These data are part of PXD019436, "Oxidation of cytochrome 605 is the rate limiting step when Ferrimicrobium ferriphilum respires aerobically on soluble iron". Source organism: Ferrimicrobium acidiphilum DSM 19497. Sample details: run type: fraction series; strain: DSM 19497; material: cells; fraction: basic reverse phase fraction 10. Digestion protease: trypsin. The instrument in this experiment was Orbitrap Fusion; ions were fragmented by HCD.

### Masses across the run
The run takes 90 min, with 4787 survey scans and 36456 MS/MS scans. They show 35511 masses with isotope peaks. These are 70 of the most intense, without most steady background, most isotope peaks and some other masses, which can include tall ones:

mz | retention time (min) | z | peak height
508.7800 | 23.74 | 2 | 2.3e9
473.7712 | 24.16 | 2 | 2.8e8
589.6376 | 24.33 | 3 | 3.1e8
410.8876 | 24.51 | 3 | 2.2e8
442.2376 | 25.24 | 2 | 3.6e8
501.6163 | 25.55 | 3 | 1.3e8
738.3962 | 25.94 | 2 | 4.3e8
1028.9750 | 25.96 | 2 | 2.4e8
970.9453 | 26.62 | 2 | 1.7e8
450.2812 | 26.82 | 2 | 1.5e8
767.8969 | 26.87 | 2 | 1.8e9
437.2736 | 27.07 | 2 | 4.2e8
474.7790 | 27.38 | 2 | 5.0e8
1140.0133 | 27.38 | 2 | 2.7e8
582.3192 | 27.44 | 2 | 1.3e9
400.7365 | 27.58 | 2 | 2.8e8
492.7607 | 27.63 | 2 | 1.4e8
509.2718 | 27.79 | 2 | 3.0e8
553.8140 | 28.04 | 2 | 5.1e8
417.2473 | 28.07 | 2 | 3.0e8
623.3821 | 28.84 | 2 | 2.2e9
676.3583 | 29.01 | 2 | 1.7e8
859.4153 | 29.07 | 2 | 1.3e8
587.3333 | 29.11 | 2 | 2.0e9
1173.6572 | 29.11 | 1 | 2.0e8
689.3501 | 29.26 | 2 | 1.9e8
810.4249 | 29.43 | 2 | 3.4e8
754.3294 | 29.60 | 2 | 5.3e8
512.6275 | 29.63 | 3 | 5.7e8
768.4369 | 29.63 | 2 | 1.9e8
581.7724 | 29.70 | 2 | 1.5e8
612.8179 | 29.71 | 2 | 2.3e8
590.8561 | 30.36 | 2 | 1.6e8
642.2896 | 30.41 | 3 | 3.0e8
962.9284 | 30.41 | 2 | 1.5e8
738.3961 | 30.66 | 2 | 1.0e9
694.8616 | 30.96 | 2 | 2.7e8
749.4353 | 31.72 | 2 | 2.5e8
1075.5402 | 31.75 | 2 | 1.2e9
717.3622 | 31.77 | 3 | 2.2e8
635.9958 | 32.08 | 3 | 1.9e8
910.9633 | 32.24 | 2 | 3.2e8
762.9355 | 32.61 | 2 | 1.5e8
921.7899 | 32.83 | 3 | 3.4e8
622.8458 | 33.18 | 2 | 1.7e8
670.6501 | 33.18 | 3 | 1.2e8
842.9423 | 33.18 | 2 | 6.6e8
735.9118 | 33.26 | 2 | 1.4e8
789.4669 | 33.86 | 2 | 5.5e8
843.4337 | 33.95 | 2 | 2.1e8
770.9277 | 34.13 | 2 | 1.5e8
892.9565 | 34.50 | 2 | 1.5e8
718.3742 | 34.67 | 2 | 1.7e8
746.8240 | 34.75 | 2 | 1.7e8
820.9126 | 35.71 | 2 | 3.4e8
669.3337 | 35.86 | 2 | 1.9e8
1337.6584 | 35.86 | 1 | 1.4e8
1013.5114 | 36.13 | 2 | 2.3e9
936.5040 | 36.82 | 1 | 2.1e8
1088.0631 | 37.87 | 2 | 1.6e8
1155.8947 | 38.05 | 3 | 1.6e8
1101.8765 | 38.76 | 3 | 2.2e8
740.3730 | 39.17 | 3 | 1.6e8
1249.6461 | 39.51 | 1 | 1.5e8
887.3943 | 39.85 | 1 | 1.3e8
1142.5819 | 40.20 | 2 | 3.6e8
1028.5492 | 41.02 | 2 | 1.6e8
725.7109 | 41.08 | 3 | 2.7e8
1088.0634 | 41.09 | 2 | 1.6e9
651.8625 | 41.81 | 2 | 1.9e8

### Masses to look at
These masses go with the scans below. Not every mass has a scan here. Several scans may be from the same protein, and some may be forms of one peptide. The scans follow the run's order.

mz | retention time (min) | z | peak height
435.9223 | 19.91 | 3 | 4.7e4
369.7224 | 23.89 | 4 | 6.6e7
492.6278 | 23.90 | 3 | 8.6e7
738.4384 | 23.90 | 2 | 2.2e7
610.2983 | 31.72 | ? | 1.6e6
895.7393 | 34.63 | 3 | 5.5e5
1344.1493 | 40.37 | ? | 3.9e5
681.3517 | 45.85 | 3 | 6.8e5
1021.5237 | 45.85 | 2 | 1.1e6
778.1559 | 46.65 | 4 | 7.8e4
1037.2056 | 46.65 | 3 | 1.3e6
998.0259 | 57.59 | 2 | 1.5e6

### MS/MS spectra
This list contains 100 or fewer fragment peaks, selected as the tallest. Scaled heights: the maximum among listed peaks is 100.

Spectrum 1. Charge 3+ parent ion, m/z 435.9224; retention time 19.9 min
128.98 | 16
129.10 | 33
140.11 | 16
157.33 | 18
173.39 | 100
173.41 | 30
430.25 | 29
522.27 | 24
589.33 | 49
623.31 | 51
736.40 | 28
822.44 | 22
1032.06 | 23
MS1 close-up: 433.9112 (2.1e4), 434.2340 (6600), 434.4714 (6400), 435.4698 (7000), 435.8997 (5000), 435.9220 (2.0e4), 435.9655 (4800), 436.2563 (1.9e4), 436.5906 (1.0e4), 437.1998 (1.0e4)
Annotated peaks:
522.27: y4
623.31: y5
736.40: y6
589.33: y10++
430.25: parent-NH3+++
Best match: KALEKLTSYPR
Confidence in the match: 90%
Not ruled out: none close

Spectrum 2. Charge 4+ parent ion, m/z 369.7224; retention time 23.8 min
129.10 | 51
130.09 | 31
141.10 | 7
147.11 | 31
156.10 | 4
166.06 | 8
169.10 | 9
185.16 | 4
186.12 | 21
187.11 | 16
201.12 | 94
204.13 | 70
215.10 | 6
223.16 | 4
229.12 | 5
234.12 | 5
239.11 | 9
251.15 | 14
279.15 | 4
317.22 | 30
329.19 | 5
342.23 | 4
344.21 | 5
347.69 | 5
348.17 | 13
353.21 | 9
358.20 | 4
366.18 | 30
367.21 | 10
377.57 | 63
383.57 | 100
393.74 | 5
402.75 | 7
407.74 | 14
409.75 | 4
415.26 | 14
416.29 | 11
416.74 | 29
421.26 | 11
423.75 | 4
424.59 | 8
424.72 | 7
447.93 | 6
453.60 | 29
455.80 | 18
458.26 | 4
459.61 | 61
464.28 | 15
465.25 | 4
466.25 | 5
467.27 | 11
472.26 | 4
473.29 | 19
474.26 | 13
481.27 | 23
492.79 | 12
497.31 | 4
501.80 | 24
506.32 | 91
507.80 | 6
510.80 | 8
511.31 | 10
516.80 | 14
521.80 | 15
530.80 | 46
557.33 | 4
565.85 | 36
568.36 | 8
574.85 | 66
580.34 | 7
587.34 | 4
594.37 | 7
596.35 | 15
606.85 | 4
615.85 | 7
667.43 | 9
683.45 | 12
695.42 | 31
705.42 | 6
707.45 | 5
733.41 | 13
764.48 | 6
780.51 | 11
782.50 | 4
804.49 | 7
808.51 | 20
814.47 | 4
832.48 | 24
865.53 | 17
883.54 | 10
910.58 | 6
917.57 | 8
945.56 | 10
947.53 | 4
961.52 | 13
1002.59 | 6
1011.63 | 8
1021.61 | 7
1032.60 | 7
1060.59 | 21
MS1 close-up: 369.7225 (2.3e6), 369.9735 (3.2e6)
Annotated peaks:
147.11: y1
204.13: y2
317.22: y3
416.29: y4
683.45: y7
342.23: y7++
910.58: y9
455.80: y9++
1011.63: y10
506.32: y10++
574.85: y11++
383.57: y11+++
421.26: y12+++
459.61: y13+++
215.10: b2
474.26: b9++
1060.59: b10
530.80: b10++
580.34: b11++
129.10: y1-H2O
130.09: y1-NH3
186.12: y2-H2O
497.31: y10-H2O++
565.85: y11-H2O++
521.80: b10-H2O++
187.11: a2
1032.60: a10
201.12: internal-DI-CO
223.16: internal-IH-CO
229.12: internal-DI
239.11: internal-HT
251.15: internal-IH
329.19: internal-TAR
366.18: internal-DIH
466.25: internal-HTAR
Best match: VDIHTARPGIVIGK
Confidence in the match: 99%
Not ruled out: none close

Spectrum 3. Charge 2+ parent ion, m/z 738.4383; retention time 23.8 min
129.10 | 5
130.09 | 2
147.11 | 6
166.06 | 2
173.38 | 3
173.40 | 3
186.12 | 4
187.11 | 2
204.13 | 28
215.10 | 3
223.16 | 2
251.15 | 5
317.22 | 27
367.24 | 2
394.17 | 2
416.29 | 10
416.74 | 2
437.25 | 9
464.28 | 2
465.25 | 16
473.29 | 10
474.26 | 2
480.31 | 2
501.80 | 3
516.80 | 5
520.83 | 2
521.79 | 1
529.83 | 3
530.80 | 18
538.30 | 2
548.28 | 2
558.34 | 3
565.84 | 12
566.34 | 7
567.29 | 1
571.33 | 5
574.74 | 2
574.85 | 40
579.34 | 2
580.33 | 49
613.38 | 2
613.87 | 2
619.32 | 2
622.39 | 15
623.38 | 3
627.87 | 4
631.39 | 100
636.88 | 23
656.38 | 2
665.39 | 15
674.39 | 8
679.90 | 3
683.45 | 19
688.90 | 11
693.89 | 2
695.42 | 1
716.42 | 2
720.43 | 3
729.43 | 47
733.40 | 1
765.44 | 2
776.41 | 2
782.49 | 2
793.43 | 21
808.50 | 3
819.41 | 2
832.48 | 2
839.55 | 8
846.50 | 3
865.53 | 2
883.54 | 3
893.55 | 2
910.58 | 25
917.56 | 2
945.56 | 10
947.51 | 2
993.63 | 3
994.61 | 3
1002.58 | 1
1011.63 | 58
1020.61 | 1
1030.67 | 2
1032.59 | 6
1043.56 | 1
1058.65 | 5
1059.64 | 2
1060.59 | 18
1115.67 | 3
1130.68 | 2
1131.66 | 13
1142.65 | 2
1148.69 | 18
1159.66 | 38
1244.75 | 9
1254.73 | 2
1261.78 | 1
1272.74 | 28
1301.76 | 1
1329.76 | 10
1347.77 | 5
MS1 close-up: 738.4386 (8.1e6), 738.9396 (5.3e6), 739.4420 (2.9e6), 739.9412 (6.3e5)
The same neutral mass as scan 2, at another charge and at about the same time. The peaks in common include that scan's y1, y2, y3, y4, y7, y9, y10 and y11++.
Annotated peaks:
147.11: y1
204.13: y2
317.22: y3
416.29: y4
683.45: y7
839.55: y8
910.58: y9
1011.63: y10
1148.69: y11
574.85: y11++
1261.78: y12
631.39: y12++
688.90: y13++
215.10: b2
465.25: b4
793.43: b7
947.51: b9
474.26: b9++
1060.59: b10
530.80: b10++
1159.66: b11
580.33: b11++
1272.74: b12
636.88: b12++
1329.76: b13
665.39: b13++
129.10: y1-H2O
130.09: y1-NH3
186.12: y2-H2O
893.55: y9-NH3
993.63: y10-H2O
994.61: y10-NH3
1130.68: y11-H2O
1131.66: y11-NH3
565.84: y11-H2O++
566.34: y11-NH3++
1244.75: y12-NH3
622.39: y12-H2O++
679.90: y13-H2O++
548.28: b5-H2O
619.32: b6-H2O
776.41: b7-NH3
1043.56: b10-NH3
521.79: b10-H2O++
571.33: b11-H2O++
1254.73: b12-H2O
627.87: b12-H2O++
656.38: b13-H2O++
187.11: a2
437.25: a4
1032.59: a10
729.43: parent-H2O++
223.16: internal-IH-CO
251.15: internal-IH
480.31: internal-PGIVI
Best match: VDIHTARPGIVIGK
Confidence in the match: 99%
Not ruled out: none close

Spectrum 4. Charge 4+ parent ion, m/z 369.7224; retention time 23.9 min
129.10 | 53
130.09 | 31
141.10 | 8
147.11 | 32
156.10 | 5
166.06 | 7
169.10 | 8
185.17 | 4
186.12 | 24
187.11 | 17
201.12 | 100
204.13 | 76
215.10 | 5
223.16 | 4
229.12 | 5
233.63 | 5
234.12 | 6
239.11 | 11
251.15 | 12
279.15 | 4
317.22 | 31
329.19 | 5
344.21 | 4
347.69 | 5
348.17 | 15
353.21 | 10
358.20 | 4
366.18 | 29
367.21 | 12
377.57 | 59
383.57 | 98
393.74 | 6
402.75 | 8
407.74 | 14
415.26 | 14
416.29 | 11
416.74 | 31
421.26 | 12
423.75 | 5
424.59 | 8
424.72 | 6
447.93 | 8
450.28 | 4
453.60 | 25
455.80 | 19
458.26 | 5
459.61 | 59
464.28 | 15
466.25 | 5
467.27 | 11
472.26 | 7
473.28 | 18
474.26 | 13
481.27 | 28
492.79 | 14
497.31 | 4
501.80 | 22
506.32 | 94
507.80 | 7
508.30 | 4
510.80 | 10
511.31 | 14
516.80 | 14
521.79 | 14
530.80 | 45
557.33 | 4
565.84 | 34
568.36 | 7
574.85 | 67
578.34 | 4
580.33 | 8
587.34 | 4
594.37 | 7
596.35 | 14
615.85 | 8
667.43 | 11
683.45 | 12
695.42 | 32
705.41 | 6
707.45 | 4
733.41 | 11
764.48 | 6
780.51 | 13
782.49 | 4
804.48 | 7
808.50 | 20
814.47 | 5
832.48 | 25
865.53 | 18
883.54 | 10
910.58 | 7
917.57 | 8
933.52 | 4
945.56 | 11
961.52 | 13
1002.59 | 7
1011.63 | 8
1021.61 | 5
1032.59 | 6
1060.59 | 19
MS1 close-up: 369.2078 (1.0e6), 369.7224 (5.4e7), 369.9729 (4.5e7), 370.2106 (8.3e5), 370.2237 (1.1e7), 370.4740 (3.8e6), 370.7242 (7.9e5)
The same precursor as scan 2 and at about the same time. Recurring here: scan 2's y9, y9++, y10, y10++, y11++, y11+++, y12+++ and y13+++.
Annotated peaks:
147.11: y1
204.13: y2
317.22: y3
416.29: y4
683.45: y7
910.58: y9
455.80: y9++
1011.63: y10
506.32: y10++
574.85: y11++
383.57: y11+++
421.26: y12+++
459.61: y13+++
215.10: b2
474.26: b9++
1060.59: b10
530.80: b10++
580.33: b11++
129.10: y1-H2O
130.09: y1-NH3
186.12: y2-H2O
497.31: y10-H2O++
565.84: y11-H2O++
521.79: b10-H2O++
187.11: a2
1032.59: a10
201.12: internal-DI-CO
223.16: internal-IH-CO
229.12: internal-DI
239.11: internal-HT
251.15: internal-IH
329.19: internal-TAR
366.18: internal-DIH
466.25: internal-HTAR
Best match: VDIHTARPGIVIGK
Confidence in the match: 99%
Not ruled out: none close

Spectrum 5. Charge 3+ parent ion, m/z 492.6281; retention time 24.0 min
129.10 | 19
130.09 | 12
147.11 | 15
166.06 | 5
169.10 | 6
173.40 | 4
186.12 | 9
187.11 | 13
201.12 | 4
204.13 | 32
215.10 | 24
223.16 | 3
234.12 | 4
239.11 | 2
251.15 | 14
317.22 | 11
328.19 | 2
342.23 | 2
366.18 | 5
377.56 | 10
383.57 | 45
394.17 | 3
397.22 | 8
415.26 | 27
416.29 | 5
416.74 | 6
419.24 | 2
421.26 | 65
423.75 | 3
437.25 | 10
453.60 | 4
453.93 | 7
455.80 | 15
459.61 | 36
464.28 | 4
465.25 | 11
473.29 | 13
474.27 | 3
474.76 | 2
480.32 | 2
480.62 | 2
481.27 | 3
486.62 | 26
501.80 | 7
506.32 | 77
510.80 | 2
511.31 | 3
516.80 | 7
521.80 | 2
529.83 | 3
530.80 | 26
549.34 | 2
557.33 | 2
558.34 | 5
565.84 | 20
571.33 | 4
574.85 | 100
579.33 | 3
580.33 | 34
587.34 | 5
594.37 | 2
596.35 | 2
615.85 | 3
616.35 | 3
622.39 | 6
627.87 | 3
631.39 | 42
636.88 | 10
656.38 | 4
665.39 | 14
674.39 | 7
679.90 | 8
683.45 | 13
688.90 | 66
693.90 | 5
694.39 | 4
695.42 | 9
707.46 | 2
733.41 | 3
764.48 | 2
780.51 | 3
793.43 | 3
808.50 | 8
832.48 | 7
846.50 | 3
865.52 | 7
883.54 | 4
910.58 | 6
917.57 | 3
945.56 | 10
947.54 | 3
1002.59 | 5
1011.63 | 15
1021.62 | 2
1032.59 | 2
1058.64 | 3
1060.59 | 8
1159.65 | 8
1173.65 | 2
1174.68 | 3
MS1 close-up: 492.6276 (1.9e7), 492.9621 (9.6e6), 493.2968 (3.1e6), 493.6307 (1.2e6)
Same neutral mass as scan 3, at another charge and at about the same time. Shared peaks include scan 3's y3, y4, y7, y9, y10, y11++, y12++ and y13++.
Annotated peaks:
147.11: y1
204.13: y2
317.22: y3
416.29: y4
683.45: y7
342.23: y7++
910.58: y9
455.80: y9++
1011.63: y10
506.32: y10++
574.85: y11++
383.57: y11+++
631.39: y12++
421.26: y12+++
688.90: y13++
459.61: y13+++
215.10: b2
328.19: b3
465.25: b4
793.43: b7
397.22: b7++
1060.59: b10
530.80: b10++
1159.65: b11
580.33: b11++
636.88: b12++
665.39: b13++
129.10: y1-H2O
130.09: y1-NH3
186.12: y2-H2O
565.84: y11-H2O++
622.39: y12-H2O++
679.90: y13-H2O++
521.80: b10-H2O++
571.33: b11-H2O++
627.87: b12-H2O++
656.38: b13-H2O++
187.11: a2
437.25: a4
1032.59: a10
486.62: parent-H2O+++
223.16: internal-IH-CO
239.11: internal-HT
251.15: internal-IH
366.18: internal-DIH
480.32: internal-PGIVI
Best match: VDIHTARPGIVIGK
Confidence in the match: 99%
Not ruled out: none close

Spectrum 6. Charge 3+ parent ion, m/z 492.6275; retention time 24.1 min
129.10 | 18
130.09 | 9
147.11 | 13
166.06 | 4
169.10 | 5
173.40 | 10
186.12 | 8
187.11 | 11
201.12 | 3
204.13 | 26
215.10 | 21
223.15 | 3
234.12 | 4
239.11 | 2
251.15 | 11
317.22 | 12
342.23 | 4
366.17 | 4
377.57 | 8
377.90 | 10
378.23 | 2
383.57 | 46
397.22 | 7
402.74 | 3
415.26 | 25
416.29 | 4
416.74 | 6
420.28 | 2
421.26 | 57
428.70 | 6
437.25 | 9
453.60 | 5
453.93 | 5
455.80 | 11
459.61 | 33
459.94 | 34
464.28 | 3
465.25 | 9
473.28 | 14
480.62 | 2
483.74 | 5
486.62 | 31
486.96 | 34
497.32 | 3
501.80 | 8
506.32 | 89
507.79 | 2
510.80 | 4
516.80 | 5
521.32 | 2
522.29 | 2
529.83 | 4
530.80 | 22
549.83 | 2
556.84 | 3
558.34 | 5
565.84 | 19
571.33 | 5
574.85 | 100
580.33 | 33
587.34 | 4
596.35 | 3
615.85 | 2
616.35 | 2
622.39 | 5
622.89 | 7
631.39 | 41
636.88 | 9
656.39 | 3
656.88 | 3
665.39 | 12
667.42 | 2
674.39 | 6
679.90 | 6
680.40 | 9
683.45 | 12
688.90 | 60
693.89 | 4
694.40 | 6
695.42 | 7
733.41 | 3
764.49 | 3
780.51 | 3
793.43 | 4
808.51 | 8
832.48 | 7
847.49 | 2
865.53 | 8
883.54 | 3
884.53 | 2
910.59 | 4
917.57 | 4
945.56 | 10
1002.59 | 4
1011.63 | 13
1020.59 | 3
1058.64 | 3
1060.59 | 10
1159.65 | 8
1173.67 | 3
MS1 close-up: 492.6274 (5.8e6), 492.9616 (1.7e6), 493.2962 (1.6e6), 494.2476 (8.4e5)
The same neutral mass as scan 2, at another charge and at about the same time. Shared peaks include scan 2's y9, y9++, y10, y10++, y11++, y11+++, y12+++ and y13+++.
Annotated peaks:
147.11: y1
204.13: y2
317.22: y3
416.29: y4
683.45: y7
342.23: y7++
420.28: y8++
910.59: y9
455.80: y9++
1011.63: y10
506.32: y10++
574.85: y11++
383.57: y11+++
631.39: y12++
421.26: y12+++
688.90: y13++
459.61: y13+++
215.10: b2
465.25: b4
793.43: b7
397.22: b7++
1060.59: b10
530.80: b10++
1159.65: b11
580.33: b11++
636.88: b12++
665.39: b13++
129.10: y1-H2O
130.09: y1-NH3
186.12: y2-H2O
497.32: y10-H2O++
565.84: y11-H2O++
622.39: y12-H2O++
679.90: y13-H2O++
680.40: y13-NH3++
522.29: b10-NH3++
571.33: b11-H2O++
656.39: b13-H2O++
656.88: b13-NH3++
187.11: a2
437.25: a4
486.62: parent-H2O+++
223.15: internal-IH-CO
239.11: internal-HT
251.15: internal-IH
366.17: internal-DIH
459.94: y13+++ isotope
486.96: parent-H2O+++ isotope
622.89: y12-H2O++ isotope
Best match: VDIHTARPGIVIGK
Confidence in the match: 99%
Not ruled out: none close

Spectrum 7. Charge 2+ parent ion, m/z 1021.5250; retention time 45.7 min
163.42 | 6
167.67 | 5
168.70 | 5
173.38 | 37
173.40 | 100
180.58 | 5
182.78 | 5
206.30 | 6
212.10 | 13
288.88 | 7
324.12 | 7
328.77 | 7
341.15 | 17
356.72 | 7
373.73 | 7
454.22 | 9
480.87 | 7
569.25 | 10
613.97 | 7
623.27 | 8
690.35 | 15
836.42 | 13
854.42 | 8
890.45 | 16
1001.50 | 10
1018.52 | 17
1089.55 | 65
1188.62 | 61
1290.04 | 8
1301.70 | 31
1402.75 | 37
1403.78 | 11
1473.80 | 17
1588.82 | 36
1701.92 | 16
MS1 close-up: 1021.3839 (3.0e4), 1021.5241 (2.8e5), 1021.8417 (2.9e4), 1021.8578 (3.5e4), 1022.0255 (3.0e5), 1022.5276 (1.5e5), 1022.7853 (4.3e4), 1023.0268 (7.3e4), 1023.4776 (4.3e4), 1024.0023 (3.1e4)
Annotated peaks:
690.35: y6
890.45: y8
1018.52: y9
1089.55: y10
1188.62: y11
1301.70: y12
1402.75: y13
1473.80: y14
1588.82: y15
1701.92: y16
212.10: b2
341.15: b3
454.22: b4
569.25: b5
854.42: b8
1001.50: y9-NH3
324.12: b3-NH3
623.27: b6-NH3
836.42: b8-H2O
Best match: NPELDATLVAQSIADQ[+0.9840]ISR
Confidence in the match: 90%
Not ruled out: none close

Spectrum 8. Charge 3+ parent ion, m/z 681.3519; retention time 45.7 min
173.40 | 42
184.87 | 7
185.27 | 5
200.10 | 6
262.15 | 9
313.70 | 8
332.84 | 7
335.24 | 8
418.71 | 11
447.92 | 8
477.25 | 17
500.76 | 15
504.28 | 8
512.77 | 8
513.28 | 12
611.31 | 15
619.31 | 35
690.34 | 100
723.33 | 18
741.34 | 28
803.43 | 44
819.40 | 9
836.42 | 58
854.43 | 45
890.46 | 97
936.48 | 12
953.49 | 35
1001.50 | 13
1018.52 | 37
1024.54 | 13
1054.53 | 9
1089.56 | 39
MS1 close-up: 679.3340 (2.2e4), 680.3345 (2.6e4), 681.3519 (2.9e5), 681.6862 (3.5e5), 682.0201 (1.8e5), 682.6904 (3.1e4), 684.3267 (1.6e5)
The same neutral mass as scan 7, at another charge and at about the same time. Shared peaks include scan 7's b8, y6, y8, y9 and y10.
Annotated peaks:
262.15: y2
504.28: y4
619.31: y5
690.34: y6
803.43: y7
890.46: y8
1018.52: y9
1089.56: y10
741.34: b7
854.43: b8
953.49: b9
1024.54: b10
1001.50: y9-NH3
500.76: y9-H2O++
723.33: b7-H2O
836.42: b8-H2O
936.48: b9-NH3
200.10: internal-AQ
Best match: NPELDATLVAQSIADQ[+0.9840]ISR
Confidence in the match: 90%
Not ruled out: none close

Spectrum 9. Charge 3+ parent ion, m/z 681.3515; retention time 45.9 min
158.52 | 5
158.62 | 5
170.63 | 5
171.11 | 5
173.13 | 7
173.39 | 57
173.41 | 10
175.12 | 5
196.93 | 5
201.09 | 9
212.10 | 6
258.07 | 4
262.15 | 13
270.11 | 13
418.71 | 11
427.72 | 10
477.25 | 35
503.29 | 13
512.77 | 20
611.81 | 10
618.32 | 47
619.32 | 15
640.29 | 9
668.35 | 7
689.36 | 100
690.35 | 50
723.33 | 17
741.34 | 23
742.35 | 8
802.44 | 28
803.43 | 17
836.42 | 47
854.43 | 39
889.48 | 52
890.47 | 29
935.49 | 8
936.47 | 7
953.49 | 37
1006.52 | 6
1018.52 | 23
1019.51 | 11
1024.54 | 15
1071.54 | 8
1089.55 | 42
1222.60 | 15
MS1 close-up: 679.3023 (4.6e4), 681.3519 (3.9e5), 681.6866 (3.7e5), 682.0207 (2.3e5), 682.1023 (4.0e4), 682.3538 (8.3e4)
Same precursor as scan 8 and at about the same time. A modification may sit on another residue here, which would move the fragments between the two sites. Shared peaks include that scan's b7, b8, b9, b10, y2, y9 and y10.
Annotated peaks:
175.12: y1
262.15: y2
503.29: y4
618.32: y5
689.36: y6
802.44: y7
889.48: y8
1018.52: y9
1089.55: y10
212.10: b2
640.29: b6
741.34: b7
854.43: b8
953.49: b9
1024.54: b10
1071.54: y10-H2O
723.33: b7-H2O
836.42: b8-H2O
935.49: b9-H2O
936.47: b9-NH3
1006.52: b10-H2O
1222.60: b12-H2O
171.11: internal-VA
201.09: internal-AQ[+0.9840]
Best match: NPELDATLVAQ[+0.9840]SIADQISR
Confidence in the match: 90%
Not ruled out: none close

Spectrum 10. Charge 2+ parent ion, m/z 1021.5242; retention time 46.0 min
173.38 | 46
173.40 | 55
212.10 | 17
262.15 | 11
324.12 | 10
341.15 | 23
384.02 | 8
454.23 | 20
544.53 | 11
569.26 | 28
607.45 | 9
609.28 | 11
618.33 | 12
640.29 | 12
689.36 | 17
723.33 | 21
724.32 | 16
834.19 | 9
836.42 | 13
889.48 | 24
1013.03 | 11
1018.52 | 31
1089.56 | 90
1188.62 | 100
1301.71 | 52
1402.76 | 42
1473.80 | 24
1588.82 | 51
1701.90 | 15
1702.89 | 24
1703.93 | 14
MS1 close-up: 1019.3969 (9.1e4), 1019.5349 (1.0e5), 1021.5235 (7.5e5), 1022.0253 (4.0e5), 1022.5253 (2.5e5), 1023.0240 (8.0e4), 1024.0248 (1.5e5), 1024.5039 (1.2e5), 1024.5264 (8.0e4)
The same neutral mass as scan 8, in a different charge state and at about the same time. A modification may sit on another residue here, which would move the fragments between the two sites. The peaks in common include scan 8's y2, y9 and y10.
Annotated peaks:
262.15: y2
618.33: y5
689.36: y6
889.48: y8
1018.52: y9
1089.56: y10
1188.62: y11
1301.71: y12
1402.76: y13
1473.80: y14
1588.82: y15
1701.90: y16
212.10: b2
341.15: b3
454.23: b4
569.26: b5
640.29: b6
324.12: b3-NH3
723.33: b7-H2O
724.32: b7-NH3
836.42: b8-H2O
1013.03: parent-NH3++
Best match: NPELDATLVAQ[+0.9840]SIADQISR
Confidence in the match: 99%
Not ruled out: none close

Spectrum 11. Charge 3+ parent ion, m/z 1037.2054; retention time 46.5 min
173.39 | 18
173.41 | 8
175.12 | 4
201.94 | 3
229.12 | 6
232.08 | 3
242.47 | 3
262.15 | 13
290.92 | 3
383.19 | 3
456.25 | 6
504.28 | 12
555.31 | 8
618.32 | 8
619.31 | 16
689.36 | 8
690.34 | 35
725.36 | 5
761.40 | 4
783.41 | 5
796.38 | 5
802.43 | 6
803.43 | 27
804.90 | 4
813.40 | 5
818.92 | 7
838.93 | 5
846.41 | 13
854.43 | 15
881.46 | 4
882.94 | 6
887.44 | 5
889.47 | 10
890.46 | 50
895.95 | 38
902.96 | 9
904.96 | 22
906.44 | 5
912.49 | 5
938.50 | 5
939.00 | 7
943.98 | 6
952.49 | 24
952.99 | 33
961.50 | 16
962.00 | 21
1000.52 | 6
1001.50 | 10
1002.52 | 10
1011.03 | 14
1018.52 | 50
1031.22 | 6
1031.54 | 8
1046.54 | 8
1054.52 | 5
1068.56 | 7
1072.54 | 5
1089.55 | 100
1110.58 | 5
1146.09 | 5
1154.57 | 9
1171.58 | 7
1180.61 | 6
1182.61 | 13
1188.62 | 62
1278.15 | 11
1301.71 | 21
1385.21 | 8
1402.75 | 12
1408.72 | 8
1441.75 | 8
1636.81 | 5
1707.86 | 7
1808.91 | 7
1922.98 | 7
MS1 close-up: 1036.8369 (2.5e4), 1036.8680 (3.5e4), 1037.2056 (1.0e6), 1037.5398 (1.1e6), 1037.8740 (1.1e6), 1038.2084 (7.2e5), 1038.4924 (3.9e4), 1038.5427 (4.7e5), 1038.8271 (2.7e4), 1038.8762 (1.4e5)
Compared with scan 7, this peptide measures about 1067.56 Da heavier. The peaks in common include that scan's y6, y8, y9, y10, y11, y12 and y13. Shifted by that mass: that scan's b3 to 1408.72 (b12 here), b5 to 1636.81 (b14 here).
Annotated peaks:
175.12: y1
262.15: y2
504.28: y4
619.31: y5
690.34: y6
803.43: y7
890.46: y8
1018.52: y9
1089.55: y10
1188.62: y11
1301.71: y12
1402.75: y13
1278.15: y23++
229.12: b2
456.25: b4
555.31: b5
813.40: b7
1068.56: b9
1182.61: b10
1408.72: b12
761.40: b13++
1636.81: b14
818.92: b14++
1707.86: b15
854.43: b15++
1808.91: b16
904.96: b16++
961.50: b17++
1011.03: b18++
1046.54: b19++
1110.58: b20++
1000.52: y9-H2O
1001.50: y9-NH3
1072.54: y10-NH3
1171.58: y11-NH3
796.38: b7-NH3
895.95: b16-H2O++
952.49: b17-H2O++
952.99: b17-NH3++
1002.52: b18-NH3++
1031.54: parent-NH3+++
962.00: b17++ isotope
Best match: VQ[+0.9840]LNVEEVRNPELDATLVAQSIADQ[+0.9840]ISR
Confidence in the match: 75%
Not ruled out: VQLN[+0.9840]VEEVRNPELDATLVAQSIADQ[+0.9840]ISR (prob. 20%)

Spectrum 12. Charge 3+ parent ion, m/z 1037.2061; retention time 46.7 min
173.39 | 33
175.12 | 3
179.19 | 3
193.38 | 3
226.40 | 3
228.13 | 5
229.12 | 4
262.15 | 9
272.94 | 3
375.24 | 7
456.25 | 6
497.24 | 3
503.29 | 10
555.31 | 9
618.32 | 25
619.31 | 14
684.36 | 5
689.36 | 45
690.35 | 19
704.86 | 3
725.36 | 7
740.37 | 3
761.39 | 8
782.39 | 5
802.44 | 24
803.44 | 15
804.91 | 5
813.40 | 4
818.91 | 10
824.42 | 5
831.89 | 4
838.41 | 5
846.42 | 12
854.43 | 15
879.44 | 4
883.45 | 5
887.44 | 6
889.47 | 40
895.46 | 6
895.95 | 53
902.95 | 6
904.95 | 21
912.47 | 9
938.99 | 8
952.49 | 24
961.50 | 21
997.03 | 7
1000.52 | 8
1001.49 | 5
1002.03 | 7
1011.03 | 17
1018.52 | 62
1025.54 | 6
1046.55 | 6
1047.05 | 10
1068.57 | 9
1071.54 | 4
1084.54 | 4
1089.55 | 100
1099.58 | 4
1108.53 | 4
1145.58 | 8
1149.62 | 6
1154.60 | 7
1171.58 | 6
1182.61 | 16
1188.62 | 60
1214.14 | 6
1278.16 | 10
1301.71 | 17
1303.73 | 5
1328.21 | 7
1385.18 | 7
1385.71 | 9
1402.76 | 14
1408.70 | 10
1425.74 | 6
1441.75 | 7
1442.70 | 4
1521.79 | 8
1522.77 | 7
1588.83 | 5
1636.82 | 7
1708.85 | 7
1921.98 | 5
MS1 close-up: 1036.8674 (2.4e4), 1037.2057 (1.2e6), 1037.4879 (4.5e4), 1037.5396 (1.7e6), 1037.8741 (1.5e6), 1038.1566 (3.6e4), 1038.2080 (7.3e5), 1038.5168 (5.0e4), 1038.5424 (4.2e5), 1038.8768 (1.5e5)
Compared with scan 7, the neutral mass is about 1067.56 Da heavier. The peaks in common include that scan's y9, y10, y11, y12, y13 and y15. Moved by the same mass: that scan's b3 to 1408.70 (b12 here), b4 to 1521.79 (b13 here), b5 to 1636.82 (b14 here), b8 to 1921.98 (b17 here).
Annotated peaks:
175.12: y1
262.15: y2
375.24: y3
503.29: y4
618.32: y5
689.36: y6
802.44: y7
889.47: y8
1018.52: y9
1089.55: y10
1188.62: y11
1301.71: y12
1402.76: y13
1588.83: y15
1099.58: y20++
1278.16: y23++
1385.18: y25++
1441.75: y26++
228.13: b2
456.25: b4
555.31: b5
684.36: b6
813.40: b7
912.47: b8
1068.57: b9
1182.61: b10
1408.70: b12
704.86: b12++
1521.79: b13
761.39: b13++
1636.82: b14
818.91: b14++
854.43: b15++
904.95: b16++
1921.98: b17
961.50: b17++
1011.03: b18++
1046.55: b19++
1154.60: b21++
1001.49: y9-NH3
1071.54: y10-H2O
1171.58: y11-NH3
1385.71: y13-NH3
895.95: b16-H2O++
952.49: b17-H2O++
1002.03: b18-H2O++
1145.58: b21-H2O++
1047.05: b19++ isotope
Best match: VQLN[+0.9840]VEEVRNPELDATLVAQ[+0.9840]SIADQISR
Confidence in the match: 90%
Not ruled out: VQ[+0.9840]LNVEEVRNPELDATLVAQ[+0.9840]SIADQISR (prob. 10%)

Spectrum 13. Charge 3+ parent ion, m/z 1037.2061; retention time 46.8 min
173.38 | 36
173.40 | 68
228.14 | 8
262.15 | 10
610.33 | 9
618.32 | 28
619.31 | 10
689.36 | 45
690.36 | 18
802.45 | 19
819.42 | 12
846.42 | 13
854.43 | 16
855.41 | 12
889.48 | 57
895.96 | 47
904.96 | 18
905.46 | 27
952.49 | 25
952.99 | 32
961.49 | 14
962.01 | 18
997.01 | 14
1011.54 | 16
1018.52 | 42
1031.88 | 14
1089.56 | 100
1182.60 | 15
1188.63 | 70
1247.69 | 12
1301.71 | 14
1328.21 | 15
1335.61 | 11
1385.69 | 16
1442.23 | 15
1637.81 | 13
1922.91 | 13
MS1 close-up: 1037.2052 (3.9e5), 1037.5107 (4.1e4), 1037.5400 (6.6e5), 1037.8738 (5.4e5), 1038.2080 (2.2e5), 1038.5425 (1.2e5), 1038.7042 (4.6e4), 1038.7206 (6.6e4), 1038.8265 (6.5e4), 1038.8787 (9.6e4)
Annotated peaks:
618.32: y5
689.36: y6
802.45: y7
889.48: y8
1018.52: y9
1089.56: y10
1188.63: y11
1301.71: y12
228.14: b2
1182.60: b10
854.43: b15++
904.96: b16++
961.49: b17++
895.96: b16-H2O++
952.49: b17-H2O++
952.99: b17-NH3++
905.46: b16++ isotope
Best match: VQLNVEEVRN[+0.9840]PELDATLVAQ[+0.9840]SIADQISR
Confidence in the match: 40%
Not ruled out: VQLN[+0.9840]VEEVRNPELDATLVAQ[+0.9840]SIADQISR (prob. 35%); VQ[+0.9840]LNVEEVRNPELDATLVAQ[+0.9840]SIADQISR (prob. 5%)

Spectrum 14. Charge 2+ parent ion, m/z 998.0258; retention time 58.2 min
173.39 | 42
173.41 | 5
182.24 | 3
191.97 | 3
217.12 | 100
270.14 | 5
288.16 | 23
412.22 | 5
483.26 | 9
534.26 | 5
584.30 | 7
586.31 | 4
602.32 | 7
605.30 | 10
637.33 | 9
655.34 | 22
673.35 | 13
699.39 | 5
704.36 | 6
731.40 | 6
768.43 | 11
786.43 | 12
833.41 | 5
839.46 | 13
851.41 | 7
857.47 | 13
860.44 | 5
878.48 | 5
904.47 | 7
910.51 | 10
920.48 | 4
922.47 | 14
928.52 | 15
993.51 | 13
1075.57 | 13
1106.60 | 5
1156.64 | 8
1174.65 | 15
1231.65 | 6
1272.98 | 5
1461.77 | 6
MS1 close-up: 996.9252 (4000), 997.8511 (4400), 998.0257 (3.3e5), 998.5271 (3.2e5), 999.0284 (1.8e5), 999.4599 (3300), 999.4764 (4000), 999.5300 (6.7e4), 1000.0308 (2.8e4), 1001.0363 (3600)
Annotated peaks: no assignments
Best match: none found

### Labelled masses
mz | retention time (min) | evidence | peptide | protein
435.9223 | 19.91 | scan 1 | KALEKLTSYPR | rpsC
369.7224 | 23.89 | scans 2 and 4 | VDIHTARPGIVIGK | rpsC
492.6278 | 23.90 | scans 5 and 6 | VDIHTARPGIVIGK | rpsC
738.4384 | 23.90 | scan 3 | VDIHTARPGIVIGK | rpsC
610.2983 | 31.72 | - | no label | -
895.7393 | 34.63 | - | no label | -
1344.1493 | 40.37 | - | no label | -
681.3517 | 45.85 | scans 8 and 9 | NPELDATLVAQSIADQ[+0.9840]ISR | rpsC
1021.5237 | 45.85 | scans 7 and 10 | NPELDATLVAQ[+0.9840]SIADQISR | rpsC
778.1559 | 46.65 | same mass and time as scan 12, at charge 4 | VQLN[+0.9840]VEEVRNPELDATLVAQ[+0.9840]SIADQISR (site uncertain) | rpsC
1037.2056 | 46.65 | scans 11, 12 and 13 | VQLN[+0.9840]VEEVRNPELDATLVAQ[+0.9840]SIADQISR (site uncertain) | rpsC
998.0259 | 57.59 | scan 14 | no label | -

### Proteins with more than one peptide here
- Scans 1, 2, 3, 4, 5, 6, 7, 8, 9, 10, 11, 12 and 13: 4 peptides of Small ribosomal subunit protein uS3 (rpsC, A0A0D8FWT4). These scans cover residues 65-78 and 88-126 of its 294 residues.